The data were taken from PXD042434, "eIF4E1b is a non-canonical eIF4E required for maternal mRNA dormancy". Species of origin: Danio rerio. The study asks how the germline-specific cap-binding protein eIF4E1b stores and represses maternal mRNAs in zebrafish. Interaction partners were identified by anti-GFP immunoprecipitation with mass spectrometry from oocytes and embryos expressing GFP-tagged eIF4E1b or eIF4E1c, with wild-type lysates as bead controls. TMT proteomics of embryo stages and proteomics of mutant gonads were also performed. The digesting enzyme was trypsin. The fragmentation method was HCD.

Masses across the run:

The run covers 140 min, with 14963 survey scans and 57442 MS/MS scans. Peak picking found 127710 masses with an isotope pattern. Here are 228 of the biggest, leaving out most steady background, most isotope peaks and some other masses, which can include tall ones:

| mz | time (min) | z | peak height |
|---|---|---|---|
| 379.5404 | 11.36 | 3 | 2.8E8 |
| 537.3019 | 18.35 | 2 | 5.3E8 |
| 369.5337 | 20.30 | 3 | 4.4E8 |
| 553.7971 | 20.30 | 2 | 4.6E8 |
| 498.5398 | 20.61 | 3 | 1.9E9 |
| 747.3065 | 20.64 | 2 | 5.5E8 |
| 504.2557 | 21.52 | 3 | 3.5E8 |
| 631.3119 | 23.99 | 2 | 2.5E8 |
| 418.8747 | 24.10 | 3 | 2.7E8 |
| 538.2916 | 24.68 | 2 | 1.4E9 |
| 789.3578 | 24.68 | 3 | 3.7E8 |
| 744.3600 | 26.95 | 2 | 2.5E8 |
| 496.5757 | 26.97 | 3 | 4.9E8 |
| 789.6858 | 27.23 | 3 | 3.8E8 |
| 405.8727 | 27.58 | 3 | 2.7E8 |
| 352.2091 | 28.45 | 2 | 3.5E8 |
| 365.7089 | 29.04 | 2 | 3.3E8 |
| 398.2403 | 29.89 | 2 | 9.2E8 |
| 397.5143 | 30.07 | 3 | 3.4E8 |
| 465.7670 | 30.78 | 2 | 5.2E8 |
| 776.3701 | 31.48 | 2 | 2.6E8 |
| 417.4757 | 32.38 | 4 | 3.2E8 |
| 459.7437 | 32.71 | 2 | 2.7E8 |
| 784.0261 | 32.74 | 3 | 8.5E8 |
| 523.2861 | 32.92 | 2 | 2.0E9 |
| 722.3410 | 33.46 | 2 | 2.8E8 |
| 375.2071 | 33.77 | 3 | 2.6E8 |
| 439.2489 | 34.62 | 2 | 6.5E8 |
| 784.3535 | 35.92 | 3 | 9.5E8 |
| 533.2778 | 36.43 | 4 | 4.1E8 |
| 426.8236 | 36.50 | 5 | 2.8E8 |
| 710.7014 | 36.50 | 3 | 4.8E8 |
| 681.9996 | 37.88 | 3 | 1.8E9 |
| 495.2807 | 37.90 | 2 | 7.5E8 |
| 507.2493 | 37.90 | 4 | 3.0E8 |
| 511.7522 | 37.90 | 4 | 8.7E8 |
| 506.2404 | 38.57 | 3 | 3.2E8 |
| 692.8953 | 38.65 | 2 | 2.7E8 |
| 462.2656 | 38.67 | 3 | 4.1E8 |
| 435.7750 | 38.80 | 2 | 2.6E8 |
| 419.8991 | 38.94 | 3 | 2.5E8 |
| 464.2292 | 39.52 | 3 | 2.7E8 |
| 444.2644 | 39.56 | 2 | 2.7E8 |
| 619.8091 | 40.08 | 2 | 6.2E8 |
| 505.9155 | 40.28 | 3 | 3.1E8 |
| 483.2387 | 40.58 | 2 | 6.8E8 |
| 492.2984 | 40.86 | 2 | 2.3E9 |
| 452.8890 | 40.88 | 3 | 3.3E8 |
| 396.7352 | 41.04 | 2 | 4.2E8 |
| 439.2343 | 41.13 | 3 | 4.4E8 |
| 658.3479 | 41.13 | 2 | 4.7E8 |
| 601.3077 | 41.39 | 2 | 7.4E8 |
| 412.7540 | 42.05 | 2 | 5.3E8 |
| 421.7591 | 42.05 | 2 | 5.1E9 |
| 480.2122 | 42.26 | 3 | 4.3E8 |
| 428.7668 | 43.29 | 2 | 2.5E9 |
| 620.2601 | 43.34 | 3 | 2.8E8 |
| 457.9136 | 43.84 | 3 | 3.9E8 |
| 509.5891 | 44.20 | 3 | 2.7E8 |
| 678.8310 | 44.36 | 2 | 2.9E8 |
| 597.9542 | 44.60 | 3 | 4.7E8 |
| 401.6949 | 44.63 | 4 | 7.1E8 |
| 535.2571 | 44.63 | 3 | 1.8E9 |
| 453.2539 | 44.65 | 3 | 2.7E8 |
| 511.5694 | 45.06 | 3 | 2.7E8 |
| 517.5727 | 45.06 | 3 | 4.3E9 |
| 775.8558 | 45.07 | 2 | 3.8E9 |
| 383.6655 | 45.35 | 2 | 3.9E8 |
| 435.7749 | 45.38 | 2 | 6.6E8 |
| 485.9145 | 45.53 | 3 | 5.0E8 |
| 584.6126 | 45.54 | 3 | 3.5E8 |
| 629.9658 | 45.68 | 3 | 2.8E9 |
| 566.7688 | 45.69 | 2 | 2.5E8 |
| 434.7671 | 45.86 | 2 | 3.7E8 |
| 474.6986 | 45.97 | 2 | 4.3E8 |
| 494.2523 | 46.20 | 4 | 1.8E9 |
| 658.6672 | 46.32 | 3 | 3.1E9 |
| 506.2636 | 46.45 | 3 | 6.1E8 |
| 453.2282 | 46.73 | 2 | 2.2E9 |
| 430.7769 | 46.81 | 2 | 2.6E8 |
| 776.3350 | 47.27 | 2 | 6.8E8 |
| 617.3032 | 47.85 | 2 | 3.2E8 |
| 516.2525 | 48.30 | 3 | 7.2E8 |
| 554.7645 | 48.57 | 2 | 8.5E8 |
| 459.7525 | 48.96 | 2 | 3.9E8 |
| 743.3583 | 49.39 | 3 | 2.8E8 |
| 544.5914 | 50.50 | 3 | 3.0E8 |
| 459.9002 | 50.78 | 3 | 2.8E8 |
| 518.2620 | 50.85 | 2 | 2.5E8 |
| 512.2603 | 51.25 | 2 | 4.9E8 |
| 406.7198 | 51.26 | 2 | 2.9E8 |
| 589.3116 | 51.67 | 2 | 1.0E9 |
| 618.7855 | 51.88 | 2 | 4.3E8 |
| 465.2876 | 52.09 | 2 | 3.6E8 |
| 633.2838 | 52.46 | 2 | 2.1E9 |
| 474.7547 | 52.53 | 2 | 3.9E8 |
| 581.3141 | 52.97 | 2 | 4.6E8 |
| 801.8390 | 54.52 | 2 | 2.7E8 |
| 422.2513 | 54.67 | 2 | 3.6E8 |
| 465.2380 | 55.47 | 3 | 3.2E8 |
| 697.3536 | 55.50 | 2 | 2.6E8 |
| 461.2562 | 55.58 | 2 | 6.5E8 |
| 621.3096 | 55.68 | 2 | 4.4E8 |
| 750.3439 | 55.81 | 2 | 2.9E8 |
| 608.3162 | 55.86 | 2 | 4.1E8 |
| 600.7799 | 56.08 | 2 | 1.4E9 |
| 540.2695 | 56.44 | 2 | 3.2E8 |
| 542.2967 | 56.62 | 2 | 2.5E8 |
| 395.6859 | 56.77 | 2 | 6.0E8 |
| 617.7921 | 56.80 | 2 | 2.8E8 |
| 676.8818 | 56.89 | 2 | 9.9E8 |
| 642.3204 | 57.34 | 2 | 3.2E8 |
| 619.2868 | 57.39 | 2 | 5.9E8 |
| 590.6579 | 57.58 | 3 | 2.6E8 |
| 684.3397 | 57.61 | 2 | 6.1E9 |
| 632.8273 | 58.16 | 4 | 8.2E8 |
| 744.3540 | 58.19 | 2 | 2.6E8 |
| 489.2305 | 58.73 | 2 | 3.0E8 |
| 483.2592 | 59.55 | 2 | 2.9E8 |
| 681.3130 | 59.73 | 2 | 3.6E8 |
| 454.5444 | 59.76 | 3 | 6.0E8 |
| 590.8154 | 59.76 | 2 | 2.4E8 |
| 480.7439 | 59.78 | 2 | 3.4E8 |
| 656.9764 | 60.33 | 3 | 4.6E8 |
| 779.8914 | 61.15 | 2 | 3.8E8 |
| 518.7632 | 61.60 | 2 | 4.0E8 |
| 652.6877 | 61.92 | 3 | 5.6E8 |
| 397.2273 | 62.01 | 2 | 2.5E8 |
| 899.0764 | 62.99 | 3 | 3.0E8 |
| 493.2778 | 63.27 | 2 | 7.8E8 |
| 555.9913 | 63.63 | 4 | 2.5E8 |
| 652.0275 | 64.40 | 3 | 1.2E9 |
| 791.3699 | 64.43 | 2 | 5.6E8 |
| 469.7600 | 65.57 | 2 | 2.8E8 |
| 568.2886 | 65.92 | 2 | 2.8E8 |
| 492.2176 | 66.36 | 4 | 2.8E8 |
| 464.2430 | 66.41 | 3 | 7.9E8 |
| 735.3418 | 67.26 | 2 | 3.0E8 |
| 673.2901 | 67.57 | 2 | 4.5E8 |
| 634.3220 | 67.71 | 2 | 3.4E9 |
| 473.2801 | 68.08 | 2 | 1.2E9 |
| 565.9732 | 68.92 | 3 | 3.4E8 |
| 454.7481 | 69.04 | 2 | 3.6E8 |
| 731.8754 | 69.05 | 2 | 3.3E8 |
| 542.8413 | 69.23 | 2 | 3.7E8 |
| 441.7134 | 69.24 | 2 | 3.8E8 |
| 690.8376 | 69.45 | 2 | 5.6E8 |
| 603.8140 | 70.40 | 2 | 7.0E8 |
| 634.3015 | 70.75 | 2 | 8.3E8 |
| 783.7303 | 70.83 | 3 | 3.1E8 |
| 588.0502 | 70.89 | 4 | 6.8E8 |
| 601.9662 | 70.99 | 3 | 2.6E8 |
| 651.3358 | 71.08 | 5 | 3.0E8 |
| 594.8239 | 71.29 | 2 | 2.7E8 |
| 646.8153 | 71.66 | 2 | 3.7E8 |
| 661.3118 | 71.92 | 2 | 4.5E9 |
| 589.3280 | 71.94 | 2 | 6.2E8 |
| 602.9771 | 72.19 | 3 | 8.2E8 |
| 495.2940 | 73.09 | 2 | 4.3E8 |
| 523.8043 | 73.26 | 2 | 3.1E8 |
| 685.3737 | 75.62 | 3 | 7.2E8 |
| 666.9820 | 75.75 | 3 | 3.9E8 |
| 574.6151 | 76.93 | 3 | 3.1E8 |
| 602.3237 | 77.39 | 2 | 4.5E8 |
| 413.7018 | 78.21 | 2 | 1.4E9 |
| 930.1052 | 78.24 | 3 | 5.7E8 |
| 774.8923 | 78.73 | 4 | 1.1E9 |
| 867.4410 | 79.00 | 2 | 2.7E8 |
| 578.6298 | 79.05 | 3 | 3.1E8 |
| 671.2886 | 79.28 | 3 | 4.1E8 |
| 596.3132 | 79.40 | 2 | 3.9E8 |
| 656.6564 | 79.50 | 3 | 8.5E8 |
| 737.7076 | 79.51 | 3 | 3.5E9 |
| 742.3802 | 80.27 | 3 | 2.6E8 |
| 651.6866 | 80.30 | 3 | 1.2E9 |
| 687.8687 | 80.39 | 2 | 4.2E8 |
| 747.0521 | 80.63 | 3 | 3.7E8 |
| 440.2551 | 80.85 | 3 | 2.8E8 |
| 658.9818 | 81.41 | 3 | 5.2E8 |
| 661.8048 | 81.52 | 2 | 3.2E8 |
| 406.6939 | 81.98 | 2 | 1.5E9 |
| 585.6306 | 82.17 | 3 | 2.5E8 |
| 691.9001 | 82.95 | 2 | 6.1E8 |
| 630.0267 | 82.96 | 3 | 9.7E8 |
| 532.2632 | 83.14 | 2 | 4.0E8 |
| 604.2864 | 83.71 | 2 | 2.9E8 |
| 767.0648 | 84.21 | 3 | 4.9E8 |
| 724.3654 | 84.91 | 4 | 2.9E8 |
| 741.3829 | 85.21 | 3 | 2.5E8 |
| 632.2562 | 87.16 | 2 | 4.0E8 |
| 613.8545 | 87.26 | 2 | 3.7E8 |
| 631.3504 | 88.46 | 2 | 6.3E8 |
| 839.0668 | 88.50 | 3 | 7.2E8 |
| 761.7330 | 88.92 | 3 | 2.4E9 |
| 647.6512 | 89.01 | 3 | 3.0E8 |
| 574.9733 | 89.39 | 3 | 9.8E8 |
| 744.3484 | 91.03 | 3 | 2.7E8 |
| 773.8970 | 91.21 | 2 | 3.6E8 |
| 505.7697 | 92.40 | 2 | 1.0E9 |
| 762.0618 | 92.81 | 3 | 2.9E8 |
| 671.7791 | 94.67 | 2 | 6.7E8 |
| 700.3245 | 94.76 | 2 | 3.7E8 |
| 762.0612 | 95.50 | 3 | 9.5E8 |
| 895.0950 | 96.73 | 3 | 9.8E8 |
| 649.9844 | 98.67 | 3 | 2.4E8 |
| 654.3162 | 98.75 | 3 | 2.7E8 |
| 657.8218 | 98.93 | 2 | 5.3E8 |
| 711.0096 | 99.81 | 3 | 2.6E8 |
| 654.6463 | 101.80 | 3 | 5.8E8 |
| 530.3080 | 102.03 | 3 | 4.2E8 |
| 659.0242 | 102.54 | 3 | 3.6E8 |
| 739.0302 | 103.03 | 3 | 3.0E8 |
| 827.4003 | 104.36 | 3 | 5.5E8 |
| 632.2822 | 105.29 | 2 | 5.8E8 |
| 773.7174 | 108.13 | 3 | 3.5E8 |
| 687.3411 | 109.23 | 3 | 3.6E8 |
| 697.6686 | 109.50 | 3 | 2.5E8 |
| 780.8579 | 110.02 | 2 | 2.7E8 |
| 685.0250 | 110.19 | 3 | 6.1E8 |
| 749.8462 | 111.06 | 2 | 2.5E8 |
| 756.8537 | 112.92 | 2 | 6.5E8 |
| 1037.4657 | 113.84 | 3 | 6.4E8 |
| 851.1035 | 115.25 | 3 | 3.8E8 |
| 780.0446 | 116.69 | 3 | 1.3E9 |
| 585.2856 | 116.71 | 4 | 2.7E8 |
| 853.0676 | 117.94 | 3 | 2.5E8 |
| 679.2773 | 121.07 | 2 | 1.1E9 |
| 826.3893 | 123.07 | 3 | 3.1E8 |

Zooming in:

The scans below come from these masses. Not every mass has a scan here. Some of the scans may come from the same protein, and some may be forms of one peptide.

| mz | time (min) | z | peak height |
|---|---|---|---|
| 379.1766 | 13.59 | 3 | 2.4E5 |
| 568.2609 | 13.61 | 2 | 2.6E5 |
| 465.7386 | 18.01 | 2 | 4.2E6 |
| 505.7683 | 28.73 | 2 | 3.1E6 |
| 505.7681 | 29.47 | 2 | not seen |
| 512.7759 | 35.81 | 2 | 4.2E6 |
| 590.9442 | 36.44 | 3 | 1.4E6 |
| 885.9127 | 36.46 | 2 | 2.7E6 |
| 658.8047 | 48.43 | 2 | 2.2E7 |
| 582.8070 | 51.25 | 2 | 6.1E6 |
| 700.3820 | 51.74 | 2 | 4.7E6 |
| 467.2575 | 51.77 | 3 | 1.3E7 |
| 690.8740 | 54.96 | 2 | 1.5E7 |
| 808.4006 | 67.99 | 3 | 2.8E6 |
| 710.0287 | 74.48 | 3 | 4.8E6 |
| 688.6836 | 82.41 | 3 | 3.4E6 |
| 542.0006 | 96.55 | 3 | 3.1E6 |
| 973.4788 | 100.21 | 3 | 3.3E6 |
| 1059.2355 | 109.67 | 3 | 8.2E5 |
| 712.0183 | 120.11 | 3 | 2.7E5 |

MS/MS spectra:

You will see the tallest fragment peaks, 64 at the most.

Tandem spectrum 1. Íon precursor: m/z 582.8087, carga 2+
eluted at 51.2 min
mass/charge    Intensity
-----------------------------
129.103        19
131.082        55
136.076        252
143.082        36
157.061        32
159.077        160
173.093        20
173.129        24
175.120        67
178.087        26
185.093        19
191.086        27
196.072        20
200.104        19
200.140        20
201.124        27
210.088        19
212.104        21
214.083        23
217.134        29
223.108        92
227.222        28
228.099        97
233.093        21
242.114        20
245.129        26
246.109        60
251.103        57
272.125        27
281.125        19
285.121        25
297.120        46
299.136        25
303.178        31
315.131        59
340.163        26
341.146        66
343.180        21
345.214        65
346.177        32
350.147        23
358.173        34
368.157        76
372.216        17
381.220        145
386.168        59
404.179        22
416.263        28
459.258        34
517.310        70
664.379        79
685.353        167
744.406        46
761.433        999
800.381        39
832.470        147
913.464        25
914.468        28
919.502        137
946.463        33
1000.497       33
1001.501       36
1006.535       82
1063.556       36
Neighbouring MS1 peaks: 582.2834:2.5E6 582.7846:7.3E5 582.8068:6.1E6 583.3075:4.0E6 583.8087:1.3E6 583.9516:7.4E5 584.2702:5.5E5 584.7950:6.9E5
Assignments:
m/z 131.08: a2
m/z 159.08: b2
m/z 175.12: y1
m/z 217.13: internal PF-28
m/z 228.10: b3-18
m/z 245.13: internal PF
m/z 246.11: b3
m/z 303.18: y2
m/z 315.13: b4-18
m/z 346.18: internal PFT
m/z 372.22: y6-18(2+)
m/z 381.22: y6(2+)
m/z 386.17: b5-18
m/z 404.18: b5
m/z 416.26: y3
m/z 517.31: y4
m/z 664.38: y5
m/z 744.41: y6-17
m/z 761.43: y6
m/z 832.47: y7
m/z 919.50: y8
m/z 1006.54: y9
m/z 1063.56: y10
Ranked matches:
* TGSSAPFTLQR, probability 0.90
Another precursor seems to contribute: YSLDPENPTK, 2+, precursor 582.28. Ions: b2 251.10, y3 345.21, y4 459.26, y6 685.35, y7 800.38, y8 913.46, y9 1000.50

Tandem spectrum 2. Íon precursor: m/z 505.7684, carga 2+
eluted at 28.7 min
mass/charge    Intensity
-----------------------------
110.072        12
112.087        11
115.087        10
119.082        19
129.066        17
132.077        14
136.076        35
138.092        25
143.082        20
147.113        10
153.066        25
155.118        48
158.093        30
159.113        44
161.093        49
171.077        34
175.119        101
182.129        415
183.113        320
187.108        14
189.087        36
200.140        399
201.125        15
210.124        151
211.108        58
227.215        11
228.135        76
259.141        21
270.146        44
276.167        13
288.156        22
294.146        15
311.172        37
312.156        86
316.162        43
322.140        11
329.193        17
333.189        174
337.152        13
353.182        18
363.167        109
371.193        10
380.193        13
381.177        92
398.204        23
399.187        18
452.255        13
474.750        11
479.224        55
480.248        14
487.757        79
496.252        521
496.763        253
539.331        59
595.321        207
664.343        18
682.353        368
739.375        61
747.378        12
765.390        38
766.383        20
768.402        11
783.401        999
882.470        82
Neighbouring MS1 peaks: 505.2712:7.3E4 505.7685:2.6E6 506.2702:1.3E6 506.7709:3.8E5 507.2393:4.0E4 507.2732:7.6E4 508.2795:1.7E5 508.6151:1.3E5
Assignments:
m/z 112.09: R-17 immonium
m/z 136.08: Y immonium
m/z 158.09: y1-17
m/z 159.11: internal SV-28
m/z 161.09: internal TS-28
m/z 171.08: internal TS-18
m/z 175.12: y1
m/z 183.11: internal VT-18
m/z 187.11: internal SV
m/z 189.09: internal TS
m/z 200.14: a2
m/z 201.13: internal VT
m/z 210.12: b2-18
m/z 211.11: b2-17
m/z 228.14: b2
m/z 259.14: y2-17
m/z 270.15: internal VTS-18
m/z 276.17: y2
m/z 288.16: internal VTS
m/z 311.17: b3-18
m/z 312.16: b3-17
m/z 316.16: y3-17
m/z 322.14: internal YGT
m/z 333.19: y3
m/z 398.20: b4-18
m/z 399.19: b4-17
m/z 479.22: y4-17
m/z 496.25: y4
m/z 496.76: precursor-18(2+)
m/z 595.32: y5
m/z 664.34: y6-18
m/z 682.35: y6
m/z 765.39: y7-18
m/z 783.40: y7
m/z 882.47: y8
Ranked matches:
* QVTSVYGTR, probability 0.99

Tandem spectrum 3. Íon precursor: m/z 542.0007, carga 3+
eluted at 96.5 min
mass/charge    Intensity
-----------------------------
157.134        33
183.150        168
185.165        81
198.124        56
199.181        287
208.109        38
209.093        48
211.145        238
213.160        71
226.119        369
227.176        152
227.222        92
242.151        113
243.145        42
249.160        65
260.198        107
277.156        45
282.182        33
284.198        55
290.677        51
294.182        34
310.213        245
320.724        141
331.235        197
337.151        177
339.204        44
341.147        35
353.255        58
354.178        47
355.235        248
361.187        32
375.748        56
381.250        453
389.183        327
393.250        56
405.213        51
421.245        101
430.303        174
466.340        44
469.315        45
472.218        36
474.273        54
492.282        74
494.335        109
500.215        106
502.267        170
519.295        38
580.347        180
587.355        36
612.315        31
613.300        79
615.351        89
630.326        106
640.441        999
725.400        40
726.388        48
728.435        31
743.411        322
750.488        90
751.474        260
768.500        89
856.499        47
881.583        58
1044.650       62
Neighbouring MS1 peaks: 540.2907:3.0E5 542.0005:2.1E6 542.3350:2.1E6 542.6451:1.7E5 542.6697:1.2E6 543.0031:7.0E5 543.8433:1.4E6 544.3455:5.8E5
Assignments:
m/z 183.15: internal PL-28
m/z 185.17: internal LV-28
m/z 198.12: internal QP-28
m/z 199.18: a2
m/z 211.15: internal PL
m/z 213.16: internal LV
m/z 226.12: internal QP
m/z 227.18: b2
m/z 242.15: internal LQ
m/z 249.16: internal YL-28
m/z 260.20: y2
m/z 277.16: internal YL
m/z 284.20: internal LVA
m/z 310.21: internal PLV
m/z 320.72: y6(2+)
m/z 331.24: y3
m/z 339.20: internal LQP
m/z 354.18: internal QPQ
m/z 355.24: b3
m/z 381.25: internal PLVA
m/z 389.18: internal PQY
m/z 405.21: internal QYL
m/z 430.30: y4
m/z 494.34: internal PLVAI
m/z 502.27: internal PQYL
m/z 580.35: b5
m/z 630.33: internal PQYLQ
m/z 640.44: y6
m/z 725.40: b6-18
m/z 726.39: b6-17
m/z 743.41: b6
m/z 751.47: y7-17
m/z 768.50: y7
m/z 856.50: b7
m/z 881.58: y8
m/z 1044.65: y9
Ranked matches:
* LLQPQYLQPLVAIK, probability 0.99

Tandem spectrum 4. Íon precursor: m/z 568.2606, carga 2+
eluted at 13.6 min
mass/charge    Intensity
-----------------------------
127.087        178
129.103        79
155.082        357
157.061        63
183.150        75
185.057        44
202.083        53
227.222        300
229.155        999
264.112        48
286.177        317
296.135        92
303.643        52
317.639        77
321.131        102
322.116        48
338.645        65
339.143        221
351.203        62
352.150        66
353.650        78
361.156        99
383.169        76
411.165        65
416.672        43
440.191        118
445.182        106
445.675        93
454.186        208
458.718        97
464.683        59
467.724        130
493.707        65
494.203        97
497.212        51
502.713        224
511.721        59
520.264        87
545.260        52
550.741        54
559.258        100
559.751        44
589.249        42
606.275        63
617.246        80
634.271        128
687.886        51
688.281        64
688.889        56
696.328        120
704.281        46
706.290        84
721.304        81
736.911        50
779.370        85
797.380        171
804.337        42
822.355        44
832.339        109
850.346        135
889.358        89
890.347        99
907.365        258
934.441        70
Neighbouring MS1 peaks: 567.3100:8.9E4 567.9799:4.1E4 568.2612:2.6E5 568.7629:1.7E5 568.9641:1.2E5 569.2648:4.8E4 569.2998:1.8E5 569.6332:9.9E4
Assignments:
m/z 127.09: internal GP-28
m/z 155.08: internal GP
m/z 185.06: b2-17
m/z 202.08: b2
m/z 229.16: y2
m/z 286.18: y3
m/z 296.14: internal HTG
m/z 317.64: b6(2+)
m/z 321.13: b3-18
m/z 322.12: b3-17
m/z 339.14: b3
m/z 352.15: b7-18(2+)
m/z 361.16: b7(2+)
m/z 383.17: internal TGHS
m/z 411.17: internal GHSE
m/z 416.67: b8-18(2+)
m/z 440.19: b4
m/z 445.18: b9-18(2+)
m/z 445.68: b9-17(2+)
m/z 454.19: b9(2+)
m/z 458.72: y9-18(2+)
m/z 467.72: y9(2+)
m/z 493.71: b10-18(2+)
m/z 494.20: b10-17(2+)
m/z 497.21: b5
m/z 502.71: b10(2+)
m/z 559.26: precursor-18(2+)
m/z 559.75: precursor-17(2+)
m/z 606.28: a6
m/z 617.25: b6-17
m/z 634.27: b6
m/z 696.33: y7
m/z 704.28: b7-17
m/z 721.30: b7
m/z 779.37: y8-18
m/z 797.38: y8
m/z 822.36: a8
m/z 832.34: b8-18
m/z 850.35: b8
m/z 889.36: b9-18
m/z 890.35: b9-17
m/z 907.37: b9
m/z 934.44: y9
Ranked matches:
* SNHTGHSEGPI, probability 0.99

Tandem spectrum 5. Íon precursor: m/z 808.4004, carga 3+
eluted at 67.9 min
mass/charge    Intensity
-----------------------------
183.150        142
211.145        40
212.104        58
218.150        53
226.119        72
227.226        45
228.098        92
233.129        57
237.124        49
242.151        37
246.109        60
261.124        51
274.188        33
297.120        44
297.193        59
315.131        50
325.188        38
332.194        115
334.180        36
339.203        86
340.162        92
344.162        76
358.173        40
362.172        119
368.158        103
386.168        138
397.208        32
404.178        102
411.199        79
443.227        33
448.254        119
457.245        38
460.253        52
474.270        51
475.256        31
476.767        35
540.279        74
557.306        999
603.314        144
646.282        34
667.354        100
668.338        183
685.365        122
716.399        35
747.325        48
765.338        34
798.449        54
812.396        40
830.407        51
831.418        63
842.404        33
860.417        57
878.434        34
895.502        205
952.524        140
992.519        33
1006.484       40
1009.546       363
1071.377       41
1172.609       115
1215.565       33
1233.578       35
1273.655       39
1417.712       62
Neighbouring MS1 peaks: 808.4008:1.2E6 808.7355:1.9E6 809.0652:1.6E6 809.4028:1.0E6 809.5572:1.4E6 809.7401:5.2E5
Assignments:
m/z 183.15: internal PI-28
m/z 211.15: internal PI
m/z 212.10: internal GGP
m/z 218.15: y2
m/z 226.12: internal QP
m/z 228.10: b3-18
m/z 233.13: internal PY-28
m/z 242.15: internal LQ
m/z 246.11: b3
m/z 261.12: internal PY
m/z 315.13: b4-18
m/z 325.19: internal GGPI
m/z 332.19: y3
m/z 339.20: internal PIQ
m/z 340.16: internal PQN
m/z 344.16: internal PYT-18
m/z 362.17: internal PYT
m/z 386.17: b5-18
m/z 404.18: b5
m/z 411.20: internal PQNA
m/z 443.23: y4-17
m/z 448.25: y8(2+)
m/z 460.25: y4
m/z 475.26: internal PYTL
m/z 476.77: y9(2+)
m/z 540.28: y5-17
m/z 557.31: y5
m/z 603.31: internal PYTLQ
m/z 646.28: b7-18
m/z 668.34: y6-17
m/z 685.37: y6
m/z 765.34: b8
m/z 798.45: y7
m/z 860.42: b9-18
m/z 878.43: b9
m/z 895.50: y8
m/z 952.52: y9
m/z 992.52: y10-17
m/z 1006.48: b10
m/z 1009.55: y10
m/z 1172.61: y11
m/z 1233.58: b13-18
m/z 1273.66: y12
m/z 1417.71: y14
Ranked matches:
* TGSSAPYTLQGSTYGGPIQPQNAK, probability 0.99

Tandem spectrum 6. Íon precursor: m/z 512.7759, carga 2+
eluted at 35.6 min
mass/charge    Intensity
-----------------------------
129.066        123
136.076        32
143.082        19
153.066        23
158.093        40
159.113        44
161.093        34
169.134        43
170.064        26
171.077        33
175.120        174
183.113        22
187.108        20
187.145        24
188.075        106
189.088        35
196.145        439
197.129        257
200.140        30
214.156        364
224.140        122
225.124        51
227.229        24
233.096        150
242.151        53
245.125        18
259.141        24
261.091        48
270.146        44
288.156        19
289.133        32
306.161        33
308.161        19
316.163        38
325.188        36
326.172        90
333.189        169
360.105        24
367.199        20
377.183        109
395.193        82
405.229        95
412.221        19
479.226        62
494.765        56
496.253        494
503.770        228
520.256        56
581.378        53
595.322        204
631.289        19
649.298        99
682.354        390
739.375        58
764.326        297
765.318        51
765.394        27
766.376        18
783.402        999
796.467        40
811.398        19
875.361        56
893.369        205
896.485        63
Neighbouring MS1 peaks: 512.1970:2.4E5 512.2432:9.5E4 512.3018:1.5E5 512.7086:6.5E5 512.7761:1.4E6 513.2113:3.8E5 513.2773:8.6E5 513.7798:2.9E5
Assignments:
m/z 136.08: Y immonium
m/z 158.09: y1-17
m/z 159.11: internal SV-28
m/z 161.09: internal TS-28
m/z 171.08: internal TS-18
m/z 175.12: y1
m/z 187.11: internal SV
m/z 189.09: internal TS
m/z 214.16: a2
m/z 224.14: b2-18
m/z 225.12: b2-17
m/z 242.15: b2
m/z 259.14: y2-17
m/z 270.15: internal TSV-18
m/z 288.16: internal TSV
m/z 316.16: y3-17
m/z 325.19: b3-18
m/z 326.17: b3-17
m/z 333.19: y3
m/z 412.22: b4-18
m/z 479.23: y4-17
m/z 496.25: y4
m/z 503.77: precursor-18(2+)
m/z 595.32: y5
m/z 682.35: y6
m/z 765.39: y7-18
m/z 766.38: y7-17
m/z 783.40: y7
m/z 896.49: y8
Ranked matches:
* QITSVYGTR, probability 0.99

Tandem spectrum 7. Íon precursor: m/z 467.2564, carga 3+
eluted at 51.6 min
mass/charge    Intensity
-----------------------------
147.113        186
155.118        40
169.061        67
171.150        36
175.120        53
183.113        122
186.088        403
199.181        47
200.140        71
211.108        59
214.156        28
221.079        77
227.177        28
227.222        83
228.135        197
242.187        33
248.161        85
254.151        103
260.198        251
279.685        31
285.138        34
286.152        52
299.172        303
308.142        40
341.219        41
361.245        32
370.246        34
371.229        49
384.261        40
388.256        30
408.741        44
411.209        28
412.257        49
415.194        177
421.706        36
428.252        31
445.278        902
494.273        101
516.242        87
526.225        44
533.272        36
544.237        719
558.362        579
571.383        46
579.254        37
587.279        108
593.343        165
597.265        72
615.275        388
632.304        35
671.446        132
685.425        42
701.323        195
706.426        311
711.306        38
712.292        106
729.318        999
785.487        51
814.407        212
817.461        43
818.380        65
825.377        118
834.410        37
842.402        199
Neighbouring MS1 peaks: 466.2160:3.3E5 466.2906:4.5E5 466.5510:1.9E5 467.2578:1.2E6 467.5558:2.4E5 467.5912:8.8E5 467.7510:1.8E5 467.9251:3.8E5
Assignments:
m/z 147.11: y1
m/z 186.09: internal AN
m/z 199.18: internal LL-28
m/z 200.14: internal NL-28
m/z 227.18: internal LL
m/z 228.14: internal NL
m/z 242.19: y2-18
m/z 260.20: y2
m/z 279.69: y5(2+)
m/z 286.15: b2
m/z 299.17: internal ANL
m/z 308.14: b5(2+)
m/z 341.22: internal NLL
m/z 370.25: y3-18
m/z 371.23: y3-17
m/z 388.26: y3
m/z 412.26: internal ANLL
m/z 415.19: b3
m/z 421.71: b7(2+)
m/z 428.25: y4-17
m/z 445.28: y4
m/z 516.24: a4
m/z 526.23: b4-18
m/z 544.24: b4
m/z 558.36: y5
m/z 587.28: a5
m/z 597.27: b5-18
m/z 615.28: b5
m/z 671.45: y6
m/z 701.32: a6
m/z 711.31: b6-18
m/z 712.29: b6-17
m/z 729.32: b6
m/z 785.49: y7
m/z 814.41: a7
m/z 825.38: b7-17
m/z 842.40: b7
Ranked matches:
* REEEANLLGQIK, probability 0.99

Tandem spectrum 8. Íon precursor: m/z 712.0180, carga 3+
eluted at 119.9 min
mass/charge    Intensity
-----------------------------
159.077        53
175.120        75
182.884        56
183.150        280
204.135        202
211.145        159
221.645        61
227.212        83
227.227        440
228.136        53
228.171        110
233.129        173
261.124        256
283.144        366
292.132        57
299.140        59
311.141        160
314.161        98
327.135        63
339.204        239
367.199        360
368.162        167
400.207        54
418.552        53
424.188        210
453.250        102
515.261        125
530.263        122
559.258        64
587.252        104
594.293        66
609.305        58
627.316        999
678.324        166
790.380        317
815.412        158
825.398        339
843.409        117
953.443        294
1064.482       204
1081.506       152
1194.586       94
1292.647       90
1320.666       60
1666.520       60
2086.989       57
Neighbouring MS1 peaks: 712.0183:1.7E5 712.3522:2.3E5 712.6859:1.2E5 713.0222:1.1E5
Assignments:
m/z 159.08: internal GT
m/z 183.15: internal PL-28
m/z 204.14: y2
m/z 211.15: internal PL
m/z 228.14: internal GLG
m/z 233.13: internal YP-28
m/z 261.12: internal YP
m/z 283.14: a2
m/z 292.13: internal QY
m/z 299.14: internal YY-28
m/z 311.14: b2
m/z 314.16: y5(2+)
m/z 327.14: internal YY
m/z 339.20: internal PLQ
m/z 367.20: y3
m/z 368.16: b3
m/z 424.19: internal YYP
m/z 530.26: y4
m/z 587.25: internal YYPY
m/z 627.32: y5
m/z 678.32: b7-18
m/z 790.38: y6
m/z 815.41: a8
m/z 825.40: b8-18
m/z 843.41: b8
m/z 953.44: y7
m/z 1064.48: y8-17
m/z 1081.51: y8
m/z 1194.59: y9
Ranked matches:
* YFGLGTGFPLQYYPYYGK, probability 0.99

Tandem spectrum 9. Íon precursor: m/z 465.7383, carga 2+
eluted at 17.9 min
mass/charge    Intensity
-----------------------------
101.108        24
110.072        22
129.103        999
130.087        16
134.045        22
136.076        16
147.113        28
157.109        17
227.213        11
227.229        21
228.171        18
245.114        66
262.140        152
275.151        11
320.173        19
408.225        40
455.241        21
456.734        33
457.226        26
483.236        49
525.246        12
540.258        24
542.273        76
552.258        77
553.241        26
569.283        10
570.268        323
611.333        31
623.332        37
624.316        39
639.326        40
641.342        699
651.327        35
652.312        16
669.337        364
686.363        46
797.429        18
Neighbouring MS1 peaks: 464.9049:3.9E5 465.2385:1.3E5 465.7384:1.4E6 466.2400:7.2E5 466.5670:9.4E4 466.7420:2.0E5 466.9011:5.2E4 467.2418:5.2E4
Assignments:
m/z 101.11: K immonium
m/z 134.05: y1
m/z 136.08: Y immonium
m/z 245.11: y2-17
m/z 262.14: y2
m/z 320.17: b2
m/z 455.24: a3
m/z 456.73: precursor-18(2+)
m/z 457.23: precursor-17(2+)
m/z 483.24: b3
m/z 542.27: a4
m/z 552.26: b4-18
m/z 553.24: b4-17
m/z 570.27: b4
m/z 641.34: a5
m/z 651.33: b5-18
m/z 652.31: b5-17
m/z 669.34: b5
m/z 797.43: b6
Ranked matches:
* RYYSVKD, probability 0.99

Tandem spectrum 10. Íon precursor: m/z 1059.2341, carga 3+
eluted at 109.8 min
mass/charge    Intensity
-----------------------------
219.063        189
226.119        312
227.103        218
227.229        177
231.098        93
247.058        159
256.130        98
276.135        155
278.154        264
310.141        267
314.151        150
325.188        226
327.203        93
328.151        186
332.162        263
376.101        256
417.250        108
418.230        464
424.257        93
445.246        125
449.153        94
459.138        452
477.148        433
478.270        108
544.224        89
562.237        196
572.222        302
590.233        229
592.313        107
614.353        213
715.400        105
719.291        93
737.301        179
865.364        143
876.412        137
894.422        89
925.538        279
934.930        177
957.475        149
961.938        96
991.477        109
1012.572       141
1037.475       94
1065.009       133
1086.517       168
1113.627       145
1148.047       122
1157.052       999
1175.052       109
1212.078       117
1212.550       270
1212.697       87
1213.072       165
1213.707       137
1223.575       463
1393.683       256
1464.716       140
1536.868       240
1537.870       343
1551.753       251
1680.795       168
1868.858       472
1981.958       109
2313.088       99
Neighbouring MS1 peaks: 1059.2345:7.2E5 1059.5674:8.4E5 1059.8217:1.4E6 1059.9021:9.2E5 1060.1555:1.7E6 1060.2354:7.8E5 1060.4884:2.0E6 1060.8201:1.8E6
Assignments:
m/z 327.20: b3
m/z 418.23: y4
m/z 614.35: y6
m/z 715.40: y7
m/z 876.41: b8-18
m/z 894.42: b8
m/z 925.54: y9
m/z 991.48: b9
m/z 1012.57: y10
m/z 1113.63: y11
m/z 1212.70: y12
m/z 1536.87: y15
m/z 1537.87: y15 M+1
Ranked matches:
* QVVYESSTPYVSVSLPQVVTSPLTPVPSSK, probability 0.90

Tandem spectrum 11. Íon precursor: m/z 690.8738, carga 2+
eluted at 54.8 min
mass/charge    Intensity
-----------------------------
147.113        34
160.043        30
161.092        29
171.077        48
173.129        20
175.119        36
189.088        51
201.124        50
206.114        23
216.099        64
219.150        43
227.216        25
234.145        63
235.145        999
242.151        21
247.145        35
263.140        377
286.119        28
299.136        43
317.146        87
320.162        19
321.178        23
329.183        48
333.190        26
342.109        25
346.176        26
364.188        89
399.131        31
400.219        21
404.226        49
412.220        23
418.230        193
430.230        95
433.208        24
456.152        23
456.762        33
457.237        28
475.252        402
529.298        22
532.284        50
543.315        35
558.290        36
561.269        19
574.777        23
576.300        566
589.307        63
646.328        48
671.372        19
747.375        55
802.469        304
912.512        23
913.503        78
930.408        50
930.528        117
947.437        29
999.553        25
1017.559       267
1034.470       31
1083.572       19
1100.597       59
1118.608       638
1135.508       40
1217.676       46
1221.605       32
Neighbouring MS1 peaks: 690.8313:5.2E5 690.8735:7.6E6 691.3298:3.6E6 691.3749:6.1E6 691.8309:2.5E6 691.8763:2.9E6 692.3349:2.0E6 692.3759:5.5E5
Assignments:
m/z 147.11: y1
m/z 161.09: internal TS-28
m/z 171.08: internal TS-18
m/z 173.13: internal VT-28
m/z 189.09: internal TS
m/z 201.12: internal VT
m/z 216.10: internal SQ
m/z 234.15: y2
m/z 235.15: a2
m/z 242.15: internal QL
m/z 263.14: b2
m/z 299.14: internal TSQ-18
m/z 317.15: internal TSQ
m/z 321.18: y3
m/z 329.18: internal SQL
m/z 346.18: b3-18
m/z 364.19: b3
m/z 400.22: y4-18
m/z 418.23: y4
m/z 430.23: internal TSQL
m/z 433.21: b4-18
m/z 456.76: y9-18(2+)
m/z 457.24: y5-18
m/z 475.25: y5
m/z 558.29: y6-18
m/z 561.27: b5-18
m/z 576.30: y6
m/z 671.37: y7-18
m/z 802.47: y8
m/z 912.51: y9-18
m/z 913.50: y9-17
m/z 930.53: y9
m/z 999.55: y10-18
m/z 1017.56: y10
m/z 1100.60: y11-18
m/z 1118.61: y11
m/z 1217.68: y12
Ranked matches:
* YVTSQLITGPSSK, probability 0.99

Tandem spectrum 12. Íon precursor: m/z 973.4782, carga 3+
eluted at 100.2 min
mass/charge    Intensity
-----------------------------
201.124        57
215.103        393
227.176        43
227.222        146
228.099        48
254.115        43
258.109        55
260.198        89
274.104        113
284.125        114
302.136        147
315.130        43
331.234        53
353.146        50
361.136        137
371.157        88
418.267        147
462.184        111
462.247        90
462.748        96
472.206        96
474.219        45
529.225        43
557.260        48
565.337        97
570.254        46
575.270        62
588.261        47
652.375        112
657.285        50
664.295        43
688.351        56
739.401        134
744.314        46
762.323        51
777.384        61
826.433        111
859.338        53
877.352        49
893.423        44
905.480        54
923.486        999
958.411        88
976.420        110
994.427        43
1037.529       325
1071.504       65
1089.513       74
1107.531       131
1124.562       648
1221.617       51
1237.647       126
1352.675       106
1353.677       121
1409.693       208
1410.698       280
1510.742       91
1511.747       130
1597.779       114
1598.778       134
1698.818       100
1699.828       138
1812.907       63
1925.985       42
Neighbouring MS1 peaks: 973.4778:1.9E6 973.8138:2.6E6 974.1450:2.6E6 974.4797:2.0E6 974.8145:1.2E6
Assignments:
m/z 201.12: y4-17(2+)
m/z 215.10: b2
m/z 227.18: internal LL
m/z 260.20: y2
m/z 274.10: internal TGD
m/z 284.13: b3-18
m/z 302.14: b3
m/z 331.23: y3
m/z 361.14: internal STGD
m/z 371.16: b4-18
m/z 418.27: y4
m/z 462.25: y9(2+)
m/z 462.75: y9(2+) M+1
m/z 472.21: b5-18
m/z 529.23: b6-18
m/z 565.34: y5
m/z 652.38: y6
m/z 739.40: y7
m/z 826.43: y8
m/z 877.35: b10-18
m/z 905.48: y9-18
m/z 923.49: y9
m/z 976.42: b11-18
m/z 994.43: b11
m/z 1037.53: y10
m/z 1089.51: b12-18
m/z 1124.56: y11
m/z 1237.65: y12
m/z 1352.68: y13
m/z 1353.68: y13 M+1
m/z 1409.69: y14
m/z 1410.70: y14 M+1
m/z 1510.74: y15
m/z 1511.75: y15 M+1
m/z 1597.78: y16
m/z 1598.78: y16 M+1
m/z 1698.82: y17
m/z 1699.83: y17 M+1
Ranked matches:
* DVSSTGSSSSVLLTSTGDISNPSSSFSALK, probability 0.99

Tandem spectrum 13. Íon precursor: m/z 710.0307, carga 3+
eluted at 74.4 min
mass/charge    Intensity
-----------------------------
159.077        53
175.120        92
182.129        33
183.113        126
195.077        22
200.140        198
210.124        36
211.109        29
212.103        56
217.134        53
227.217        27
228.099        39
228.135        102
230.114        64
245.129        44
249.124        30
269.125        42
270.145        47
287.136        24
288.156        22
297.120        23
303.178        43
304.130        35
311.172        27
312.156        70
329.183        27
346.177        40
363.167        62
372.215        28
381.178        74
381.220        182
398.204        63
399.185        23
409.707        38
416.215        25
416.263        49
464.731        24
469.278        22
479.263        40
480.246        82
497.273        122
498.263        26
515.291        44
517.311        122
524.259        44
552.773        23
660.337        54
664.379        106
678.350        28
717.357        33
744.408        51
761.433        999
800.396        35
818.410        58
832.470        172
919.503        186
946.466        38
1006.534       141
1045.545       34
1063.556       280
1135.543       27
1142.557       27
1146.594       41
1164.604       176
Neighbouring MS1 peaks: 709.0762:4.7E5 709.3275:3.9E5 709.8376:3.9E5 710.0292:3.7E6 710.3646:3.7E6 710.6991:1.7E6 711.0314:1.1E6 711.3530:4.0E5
Compared with scan 1, this peptide measures about 963.47 Da heavier. Recurring here: scan 1's y4, y5, y6, y6(2+), y7, y8, y9 and y10.
Assignments:
m/z 159.08: internal GT
m/z 175.12: y1
m/z 200.14: a2
m/z 210.12: b2-18
m/z 211.11: b2-17
m/z 212.10: internal TQ-18
m/z 217.13: internal PF-28
m/z 228.14: b2
m/z 230.11: internal TQ
m/z 245.13: internal PF
m/z 249.12: internal FT
m/z 269.13: internal GTQ-18
m/z 270.15: internal VTS-18
m/z 287.14: internal GTQ
m/z 288.16: internal VTS
m/z 303.18: y2
m/z 311.17: b3-18
m/z 312.16: b3-17
m/z 329.18: b3
m/z 346.18: internal PFT
m/z 372.22: y6-18(2+)
m/z 381.22: y6(2+)
m/z 398.20: b4-18
m/z 399.19: b4-17
m/z 416.22: b4
m/z 416.26: y3
m/z 497.27: b5-18
m/z 498.26: b5-17
m/z 517.31: y4
m/z 660.34: b6-18
m/z 664.38: y5
m/z 678.35: b6
m/z 717.36: b7-18
m/z 744.41: y6-17
m/z 761.43: y6
m/z 818.41: b8-18
m/z 832.47: y7
m/z 919.50: y8
m/z 946.47: b9-18
m/z 1006.53: y9
m/z 1045.55: y10-18
m/z 1063.56: y10
m/z 1146.59: y11-18
m/z 1164.60: y11
Ranked matches:
* QVTSVYGTQTGSSAPFTLQR, probability 0.99

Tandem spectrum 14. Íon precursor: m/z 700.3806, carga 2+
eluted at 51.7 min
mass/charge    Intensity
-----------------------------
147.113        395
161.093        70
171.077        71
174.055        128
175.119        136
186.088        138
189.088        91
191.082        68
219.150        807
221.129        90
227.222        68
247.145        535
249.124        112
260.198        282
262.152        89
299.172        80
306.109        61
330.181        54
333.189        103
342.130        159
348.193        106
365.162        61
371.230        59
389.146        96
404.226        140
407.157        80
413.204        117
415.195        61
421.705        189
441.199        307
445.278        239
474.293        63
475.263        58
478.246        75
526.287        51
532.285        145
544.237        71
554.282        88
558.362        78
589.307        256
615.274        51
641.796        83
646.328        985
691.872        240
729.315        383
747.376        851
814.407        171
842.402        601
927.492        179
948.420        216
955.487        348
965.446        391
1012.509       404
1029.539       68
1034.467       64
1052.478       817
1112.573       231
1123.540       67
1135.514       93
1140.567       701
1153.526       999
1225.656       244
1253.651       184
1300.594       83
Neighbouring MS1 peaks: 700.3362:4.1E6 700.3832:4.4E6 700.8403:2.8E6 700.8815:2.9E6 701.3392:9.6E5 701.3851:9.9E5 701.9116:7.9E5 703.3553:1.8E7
The same neutral mass as scan 7, in a different charge state and at about the same time. The peaks in common include that scan's b5, b6, b7, b7(2+), y1, y2, y4 and y5.
Assignments:
m/z 147.11: y1
m/z 260.20: y2
m/z 299.17: internal ANL
m/z 365.16: b6(2+)
m/z 371.23: y3-17
m/z 415.20: b3
m/z 421.71: b7(2+)
m/z 445.28: y4
m/z 478.25: b8(2+)
m/z 544.24: b4
m/z 558.36: y5
m/z 615.27: b5
m/z 691.87: precursor-17(2+)
m/z 729.32: b6
m/z 814.41: a7
m/z 842.40: b7
m/z 927.49: a8
m/z 955.49: b8
m/z 1012.51: b9
m/z 1112.57: a10
m/z 1123.54: b10-17
m/z 1140.57: b10
m/z 1225.66: a11
m/z 1253.65: b11
Ranked matches:
* REEEANLLGQIK, probability 0.99

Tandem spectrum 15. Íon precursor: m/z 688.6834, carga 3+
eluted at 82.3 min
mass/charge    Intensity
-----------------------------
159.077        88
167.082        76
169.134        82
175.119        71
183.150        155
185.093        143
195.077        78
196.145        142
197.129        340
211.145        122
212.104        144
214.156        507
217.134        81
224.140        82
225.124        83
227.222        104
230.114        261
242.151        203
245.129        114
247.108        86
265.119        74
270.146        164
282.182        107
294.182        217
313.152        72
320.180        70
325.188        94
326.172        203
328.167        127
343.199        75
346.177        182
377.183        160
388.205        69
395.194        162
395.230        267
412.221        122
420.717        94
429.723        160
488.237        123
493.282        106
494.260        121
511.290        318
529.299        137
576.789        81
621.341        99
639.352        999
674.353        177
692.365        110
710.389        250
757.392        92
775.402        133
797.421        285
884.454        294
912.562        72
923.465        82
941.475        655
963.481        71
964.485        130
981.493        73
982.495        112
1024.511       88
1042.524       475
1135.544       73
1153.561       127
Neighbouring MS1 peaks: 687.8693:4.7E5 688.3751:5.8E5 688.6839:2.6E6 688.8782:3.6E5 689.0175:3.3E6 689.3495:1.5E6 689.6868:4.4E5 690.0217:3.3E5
Assignments:
m/z 159.08: internal TG
m/z 212.10: internal TQ-18
m/z 214.16: a2
m/z 217.13: internal PF-28
m/z 224.14: b2-18
m/z 225.12: b2-17
m/z 230.11: internal TQ
m/z 242.15: b2
m/z 245.13: internal PF
m/z 247.11: internal YT-18
m/z 265.12: internal YT
m/z 294.18: y2
m/z 320.18: y5(2+)
m/z 325.19: b3-18
m/z 326.17: b3-17
m/z 328.17: internal PFT-18
m/z 343.20: b3
m/z 346.18: internal PFT
m/z 395.23: y3
m/z 412.22: b4-18
m/z 511.29: b5-18
m/z 529.30: b5
m/z 576.79: y11-18(2+)
m/z 621.34: y5-18
m/z 639.35: y5
m/z 674.35: b6-18
m/z 692.37: b6
m/z 710.39: y6
m/z 775.40: b7-18
m/z 797.42: y7
m/z 884.45: y8
m/z 923.47: y9-18
m/z 941.48: y9
m/z 1024.51: y10-18
m/z 1042.52: y10
m/z 1153.56: y11-17
Ranked matches:
* QITSVYTTQTGSSAPFTFK, probability 0.99

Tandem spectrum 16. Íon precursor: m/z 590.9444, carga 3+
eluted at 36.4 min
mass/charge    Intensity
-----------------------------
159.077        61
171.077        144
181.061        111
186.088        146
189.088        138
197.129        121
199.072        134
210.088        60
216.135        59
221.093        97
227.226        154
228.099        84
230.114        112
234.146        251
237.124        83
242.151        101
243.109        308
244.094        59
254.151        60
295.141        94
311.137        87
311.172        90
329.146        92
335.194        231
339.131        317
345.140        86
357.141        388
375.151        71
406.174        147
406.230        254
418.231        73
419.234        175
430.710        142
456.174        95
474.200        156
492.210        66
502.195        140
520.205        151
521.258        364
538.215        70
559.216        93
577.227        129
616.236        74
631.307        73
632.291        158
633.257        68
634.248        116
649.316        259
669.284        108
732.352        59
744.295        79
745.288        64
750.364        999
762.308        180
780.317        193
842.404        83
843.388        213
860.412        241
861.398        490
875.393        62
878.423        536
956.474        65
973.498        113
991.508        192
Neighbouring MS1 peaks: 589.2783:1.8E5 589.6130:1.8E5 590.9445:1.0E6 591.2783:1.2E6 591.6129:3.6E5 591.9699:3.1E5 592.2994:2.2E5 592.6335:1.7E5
Assignments:
m/z 159.08: internal GT
m/z 186.09: internal GQ
m/z 189.09: a2
m/z 199.07: b2-18
m/z 216.14: y2-18
m/z 221.09: internal YG
m/z 230.11: internal QT
m/z 234.15: y2
m/z 242.15: internal QI
m/z 243.11: internal GGQ
m/z 244.09: internal QD
m/z 335.19: y3
m/z 345.14: internal TQD
m/z 357.14: b4-18
m/z 375.15: b4
m/z 406.17: internal YGGQ
m/z 406.23: y4
m/z 430.71: y8-18(2+)
m/z 520.21: b5-18
m/z 521.26: y5
m/z 538.22: b5
m/z 577.23: b6-18
m/z 631.31: y6-18
m/z 632.29: y6-17
m/z 634.25: b7-18
m/z 649.32: y6
m/z 732.35: y7-18
m/z 750.36: y7
m/z 762.31: b8-18
m/z 780.32: b8
m/z 860.41: y8-18
m/z 861.40: y8-17
m/z 875.39: b9-18
m/z 878.42: y8
m/z 973.50: y9-18
m/z 991.51: y9
Ranked matches:
* ESGTYGGQIQTQDATSK, probability 0.99

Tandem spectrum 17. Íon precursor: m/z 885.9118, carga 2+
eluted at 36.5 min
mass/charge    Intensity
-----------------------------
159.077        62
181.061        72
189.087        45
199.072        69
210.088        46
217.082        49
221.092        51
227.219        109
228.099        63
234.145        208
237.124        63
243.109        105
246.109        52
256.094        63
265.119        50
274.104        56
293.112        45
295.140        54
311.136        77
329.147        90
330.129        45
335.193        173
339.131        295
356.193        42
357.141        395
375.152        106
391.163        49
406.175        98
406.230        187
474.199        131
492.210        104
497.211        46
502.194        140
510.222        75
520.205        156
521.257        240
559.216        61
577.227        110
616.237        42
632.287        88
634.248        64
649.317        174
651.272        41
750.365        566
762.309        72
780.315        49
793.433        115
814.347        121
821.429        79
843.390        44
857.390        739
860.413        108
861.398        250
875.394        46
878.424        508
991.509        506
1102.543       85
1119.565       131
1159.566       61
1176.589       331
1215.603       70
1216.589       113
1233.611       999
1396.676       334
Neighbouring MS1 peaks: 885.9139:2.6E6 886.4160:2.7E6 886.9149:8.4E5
Same neutral mass as scan 16, in a different charge state and at about the same time. Shared peaks include scan 16's y2, y3, y4, y5, y6, y7, y8 and y9.
Assignments:
m/z 159.08: internal GT
m/z 189.09: a2
m/z 199.07: b2-18
m/z 217.08: b2
m/z 221.09: internal YG
m/z 234.15: y2
m/z 237.12: internal TY-28
m/z 243.11: internal GGQ
m/z 246.11: a3
m/z 256.09: b3-18
m/z 265.12: internal TY
m/z 274.10: b3
m/z 335.19: y3
m/z 356.19: internal GGQI
m/z 357.14: b4-18
m/z 375.15: b4
m/z 406.18: internal YGGQ
m/z 406.23: y4
m/z 520.21: b5-18
m/z 521.26: y5
m/z 577.23: b6-18
m/z 632.29: y6-17
m/z 634.25: b7-18
m/z 649.32: y6
m/z 750.37: y7
m/z 762.31: b8-18
m/z 780.32: b8
m/z 860.41: y8-18
m/z 861.40: y8-17
m/z 875.39: b9-18
m/z 878.42: y8
m/z 991.51: y9
m/z 1102.54: y10-17
m/z 1119.57: y10
m/z 1159.57: y11-17
m/z 1176.59: y11
m/z 1215.60: y12-18
m/z 1216.59: y12-17
m/z 1233.61: y12
m/z 1396.68: y13
Ranked matches:
* ESGTYGGQIQTQDATSK, probability 0.99

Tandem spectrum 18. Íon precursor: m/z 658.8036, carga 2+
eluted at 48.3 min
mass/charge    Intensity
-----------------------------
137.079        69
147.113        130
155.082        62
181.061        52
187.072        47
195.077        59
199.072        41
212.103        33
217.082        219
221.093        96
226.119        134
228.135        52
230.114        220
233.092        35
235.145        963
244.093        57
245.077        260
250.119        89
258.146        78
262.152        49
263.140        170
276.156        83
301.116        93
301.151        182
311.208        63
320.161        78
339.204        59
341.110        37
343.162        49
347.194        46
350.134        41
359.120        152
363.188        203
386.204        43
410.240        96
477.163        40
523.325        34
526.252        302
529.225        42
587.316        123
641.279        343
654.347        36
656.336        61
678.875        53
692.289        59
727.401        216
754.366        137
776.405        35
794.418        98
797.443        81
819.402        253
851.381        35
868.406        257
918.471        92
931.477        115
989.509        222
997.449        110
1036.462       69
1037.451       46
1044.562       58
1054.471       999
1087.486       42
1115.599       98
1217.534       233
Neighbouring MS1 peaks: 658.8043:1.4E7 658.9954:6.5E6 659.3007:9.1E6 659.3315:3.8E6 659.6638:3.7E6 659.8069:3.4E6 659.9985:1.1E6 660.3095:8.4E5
Assignments:
m/z 147.11: y1
m/z 187.07: internal GE
m/z 199.07: internal SE-18
m/z 217.08: internal SE
m/z 221.09: internal YG
m/z 228.14: internal NI
m/z 235.15: a2
m/z 244.09: internal EN
m/z 258.15: y2-18
m/z 263.14: b2
m/z 276.16: y2
m/z 301.12: internal GEN
m/z 320.16: b3
m/z 343.16: internal NID
m/z 350.13: internal YGE
m/z 363.19: y3
m/z 526.25: y4
m/z 641.28: y5
m/z 754.37: y6
m/z 851.38: y7-17
m/z 868.41: y7
m/z 997.45: y8
m/z 1036.46: y9-18
m/z 1037.45: y9-17
m/z 1054.47: y9
m/z 1217.53: y10
Ranked matches:
* VYGENIDYSEK, probability 0.99

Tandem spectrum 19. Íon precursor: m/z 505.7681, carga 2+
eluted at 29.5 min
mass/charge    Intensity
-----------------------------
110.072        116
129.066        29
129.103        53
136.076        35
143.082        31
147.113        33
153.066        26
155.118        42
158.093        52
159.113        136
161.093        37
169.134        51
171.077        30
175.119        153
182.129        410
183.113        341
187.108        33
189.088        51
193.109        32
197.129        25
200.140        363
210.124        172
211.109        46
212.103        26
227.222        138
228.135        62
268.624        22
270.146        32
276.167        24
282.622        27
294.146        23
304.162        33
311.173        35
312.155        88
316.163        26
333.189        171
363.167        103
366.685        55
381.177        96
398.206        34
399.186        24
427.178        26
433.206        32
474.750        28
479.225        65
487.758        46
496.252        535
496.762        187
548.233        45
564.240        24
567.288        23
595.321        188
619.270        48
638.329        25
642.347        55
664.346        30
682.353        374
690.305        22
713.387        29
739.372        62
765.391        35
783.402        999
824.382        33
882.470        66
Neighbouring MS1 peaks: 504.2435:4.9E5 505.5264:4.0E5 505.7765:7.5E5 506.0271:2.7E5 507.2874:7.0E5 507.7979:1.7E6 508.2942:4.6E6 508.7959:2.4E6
The same precursor as scan 2. Recurring here: scan 2's y1, y2, y3, y4, y5, y6, y7 and y8.
Assignments:
m/z 136.08: Y immonium
m/z 158.09: y1-17
m/z 159.11: internal SV-28
m/z 161.09: internal TS-28
m/z 171.08: internal TS-18
m/z 175.12: y1
m/z 187.11: internal SV
m/z 189.09: internal TS
m/z 200.14: a2
m/z 210.12: b2-18
m/z 211.11: b2-17
m/z 228.14: b2
m/z 276.17: y2
m/z 311.17: b3-18
m/z 312.16: b3-17
m/z 316.16: y3-17
m/z 333.19: y3
m/z 398.21: b4-18
m/z 399.19: b4-17
m/z 479.23: y4-17
m/z 496.25: y4
m/z 496.76: precursor-18(2+)
m/z 595.32: y5
m/z 664.35: y6-18
m/z 682.35: y6
m/z 765.39: y7-18
m/z 783.40: y7
m/z 882.47: y8
Ranked matches:
* QVTSVYGTR, probability 0.99

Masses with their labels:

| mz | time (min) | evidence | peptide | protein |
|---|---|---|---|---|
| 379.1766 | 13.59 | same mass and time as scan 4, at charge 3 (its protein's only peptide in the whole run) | SNHTGHSEGPI | cnnm2b (rests on one peptide) |
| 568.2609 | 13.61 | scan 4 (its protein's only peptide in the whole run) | SNHTGHSEGPI | cnnm2b (rests on one peptide) |
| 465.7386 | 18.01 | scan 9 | RYYSVKD | LOW QUALITY PROTEIN: uncharacterized protein (A0A8M9PTZ5) |
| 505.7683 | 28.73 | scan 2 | QVTSVYGTR | LOW QUALITY PROTEIN: uncharacterized protein (A0A8M9PTZ5) |
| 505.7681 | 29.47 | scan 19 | QVTSVYGTR | LOW QUALITY PROTEIN: uncharacterized protein (A0A8M9PTZ5) |
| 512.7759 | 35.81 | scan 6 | QITSVYGTR | LOW QUALITY PROTEIN: uncharacterized protein (A0A8M9PTZ5) |
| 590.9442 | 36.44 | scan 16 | ESGTYGGQIQTQDATSK | LOW QUALITY PROTEIN: uncharacterized protein (A0A8M9PTZ5) |
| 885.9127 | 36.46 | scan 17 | ESGTYGGQIQTQDATSK | LOW QUALITY PROTEIN: uncharacterized protein (A0A8M9PTZ5) |
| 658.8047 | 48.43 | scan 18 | VYGENIDYSEK | atp1b1a |
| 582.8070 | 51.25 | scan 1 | TGSSAPFTLQR | LOW QUALITY PROTEIN: uncharacterized protein (A0A8M9PTZ5) |
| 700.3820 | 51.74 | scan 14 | REEEANLLGQIK | atp1b1a |
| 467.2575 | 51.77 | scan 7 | REEEANLLGQIK | atp1b1a |
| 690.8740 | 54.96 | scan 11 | YVTSQLITGPSSK | LOW QUALITY PROTEIN: uncharacterized protein (A0A8M9PTZ5) |
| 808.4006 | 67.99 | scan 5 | TGSSAPYTLQGSTYGGPIQPQNAK | LOW QUALITY PROTEIN: uncharacterized protein (A0A8M9PTZ5) |
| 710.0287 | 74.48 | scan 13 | QVTSVYGTQTGSSAPFTLQR | LOW QUALITY PROTEIN: uncharacterized protein (A0A8M9PTZ5) |
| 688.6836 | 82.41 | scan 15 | QITSVYTTQTGSSAPFTFK | LOW QUALITY PROTEIN: uncharacterized protein (A0A8M9PTZ5) |
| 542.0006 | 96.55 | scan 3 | LLQPQYLQPLVAIK | atp1b1a |
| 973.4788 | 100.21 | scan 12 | DVSSTGSSSSVLLTSTGDISNPSSSFSALK | LOW QUALITY PROTEIN: uncharacterized protein (A0A8M9PTZ5) |
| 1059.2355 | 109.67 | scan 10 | QVVYESSTPYVSVSLPQVVTSPLTPVPSSK | LOW QUALITY PROTEIN: uncharacterized protein (A0A8M9PTZ5) |
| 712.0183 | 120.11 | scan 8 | YFGLGTGFPLQYYPYYGK | atp1b1a |

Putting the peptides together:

- Scans 1, 2, 5, 6, 9, 10, 11, 12, 13, 15, 16, 17 and 19: 11 peptides of LOW QUALITY PROTEIN: uncharacterized protein (LOC100332822, A0A8M9PTZ5). These scans cover residues 203-215, 372-421, 519-538, 578-613 and 760-829 of its 829 residues.
- Scans 3, 7, 8, 14 and 18: 4 peptides of Sodium/potassium-transporting ATPase subunit beta (atp1b1a, Q6NYH5). These scans cover residues 220-263 and 279-289 of its 306 residues.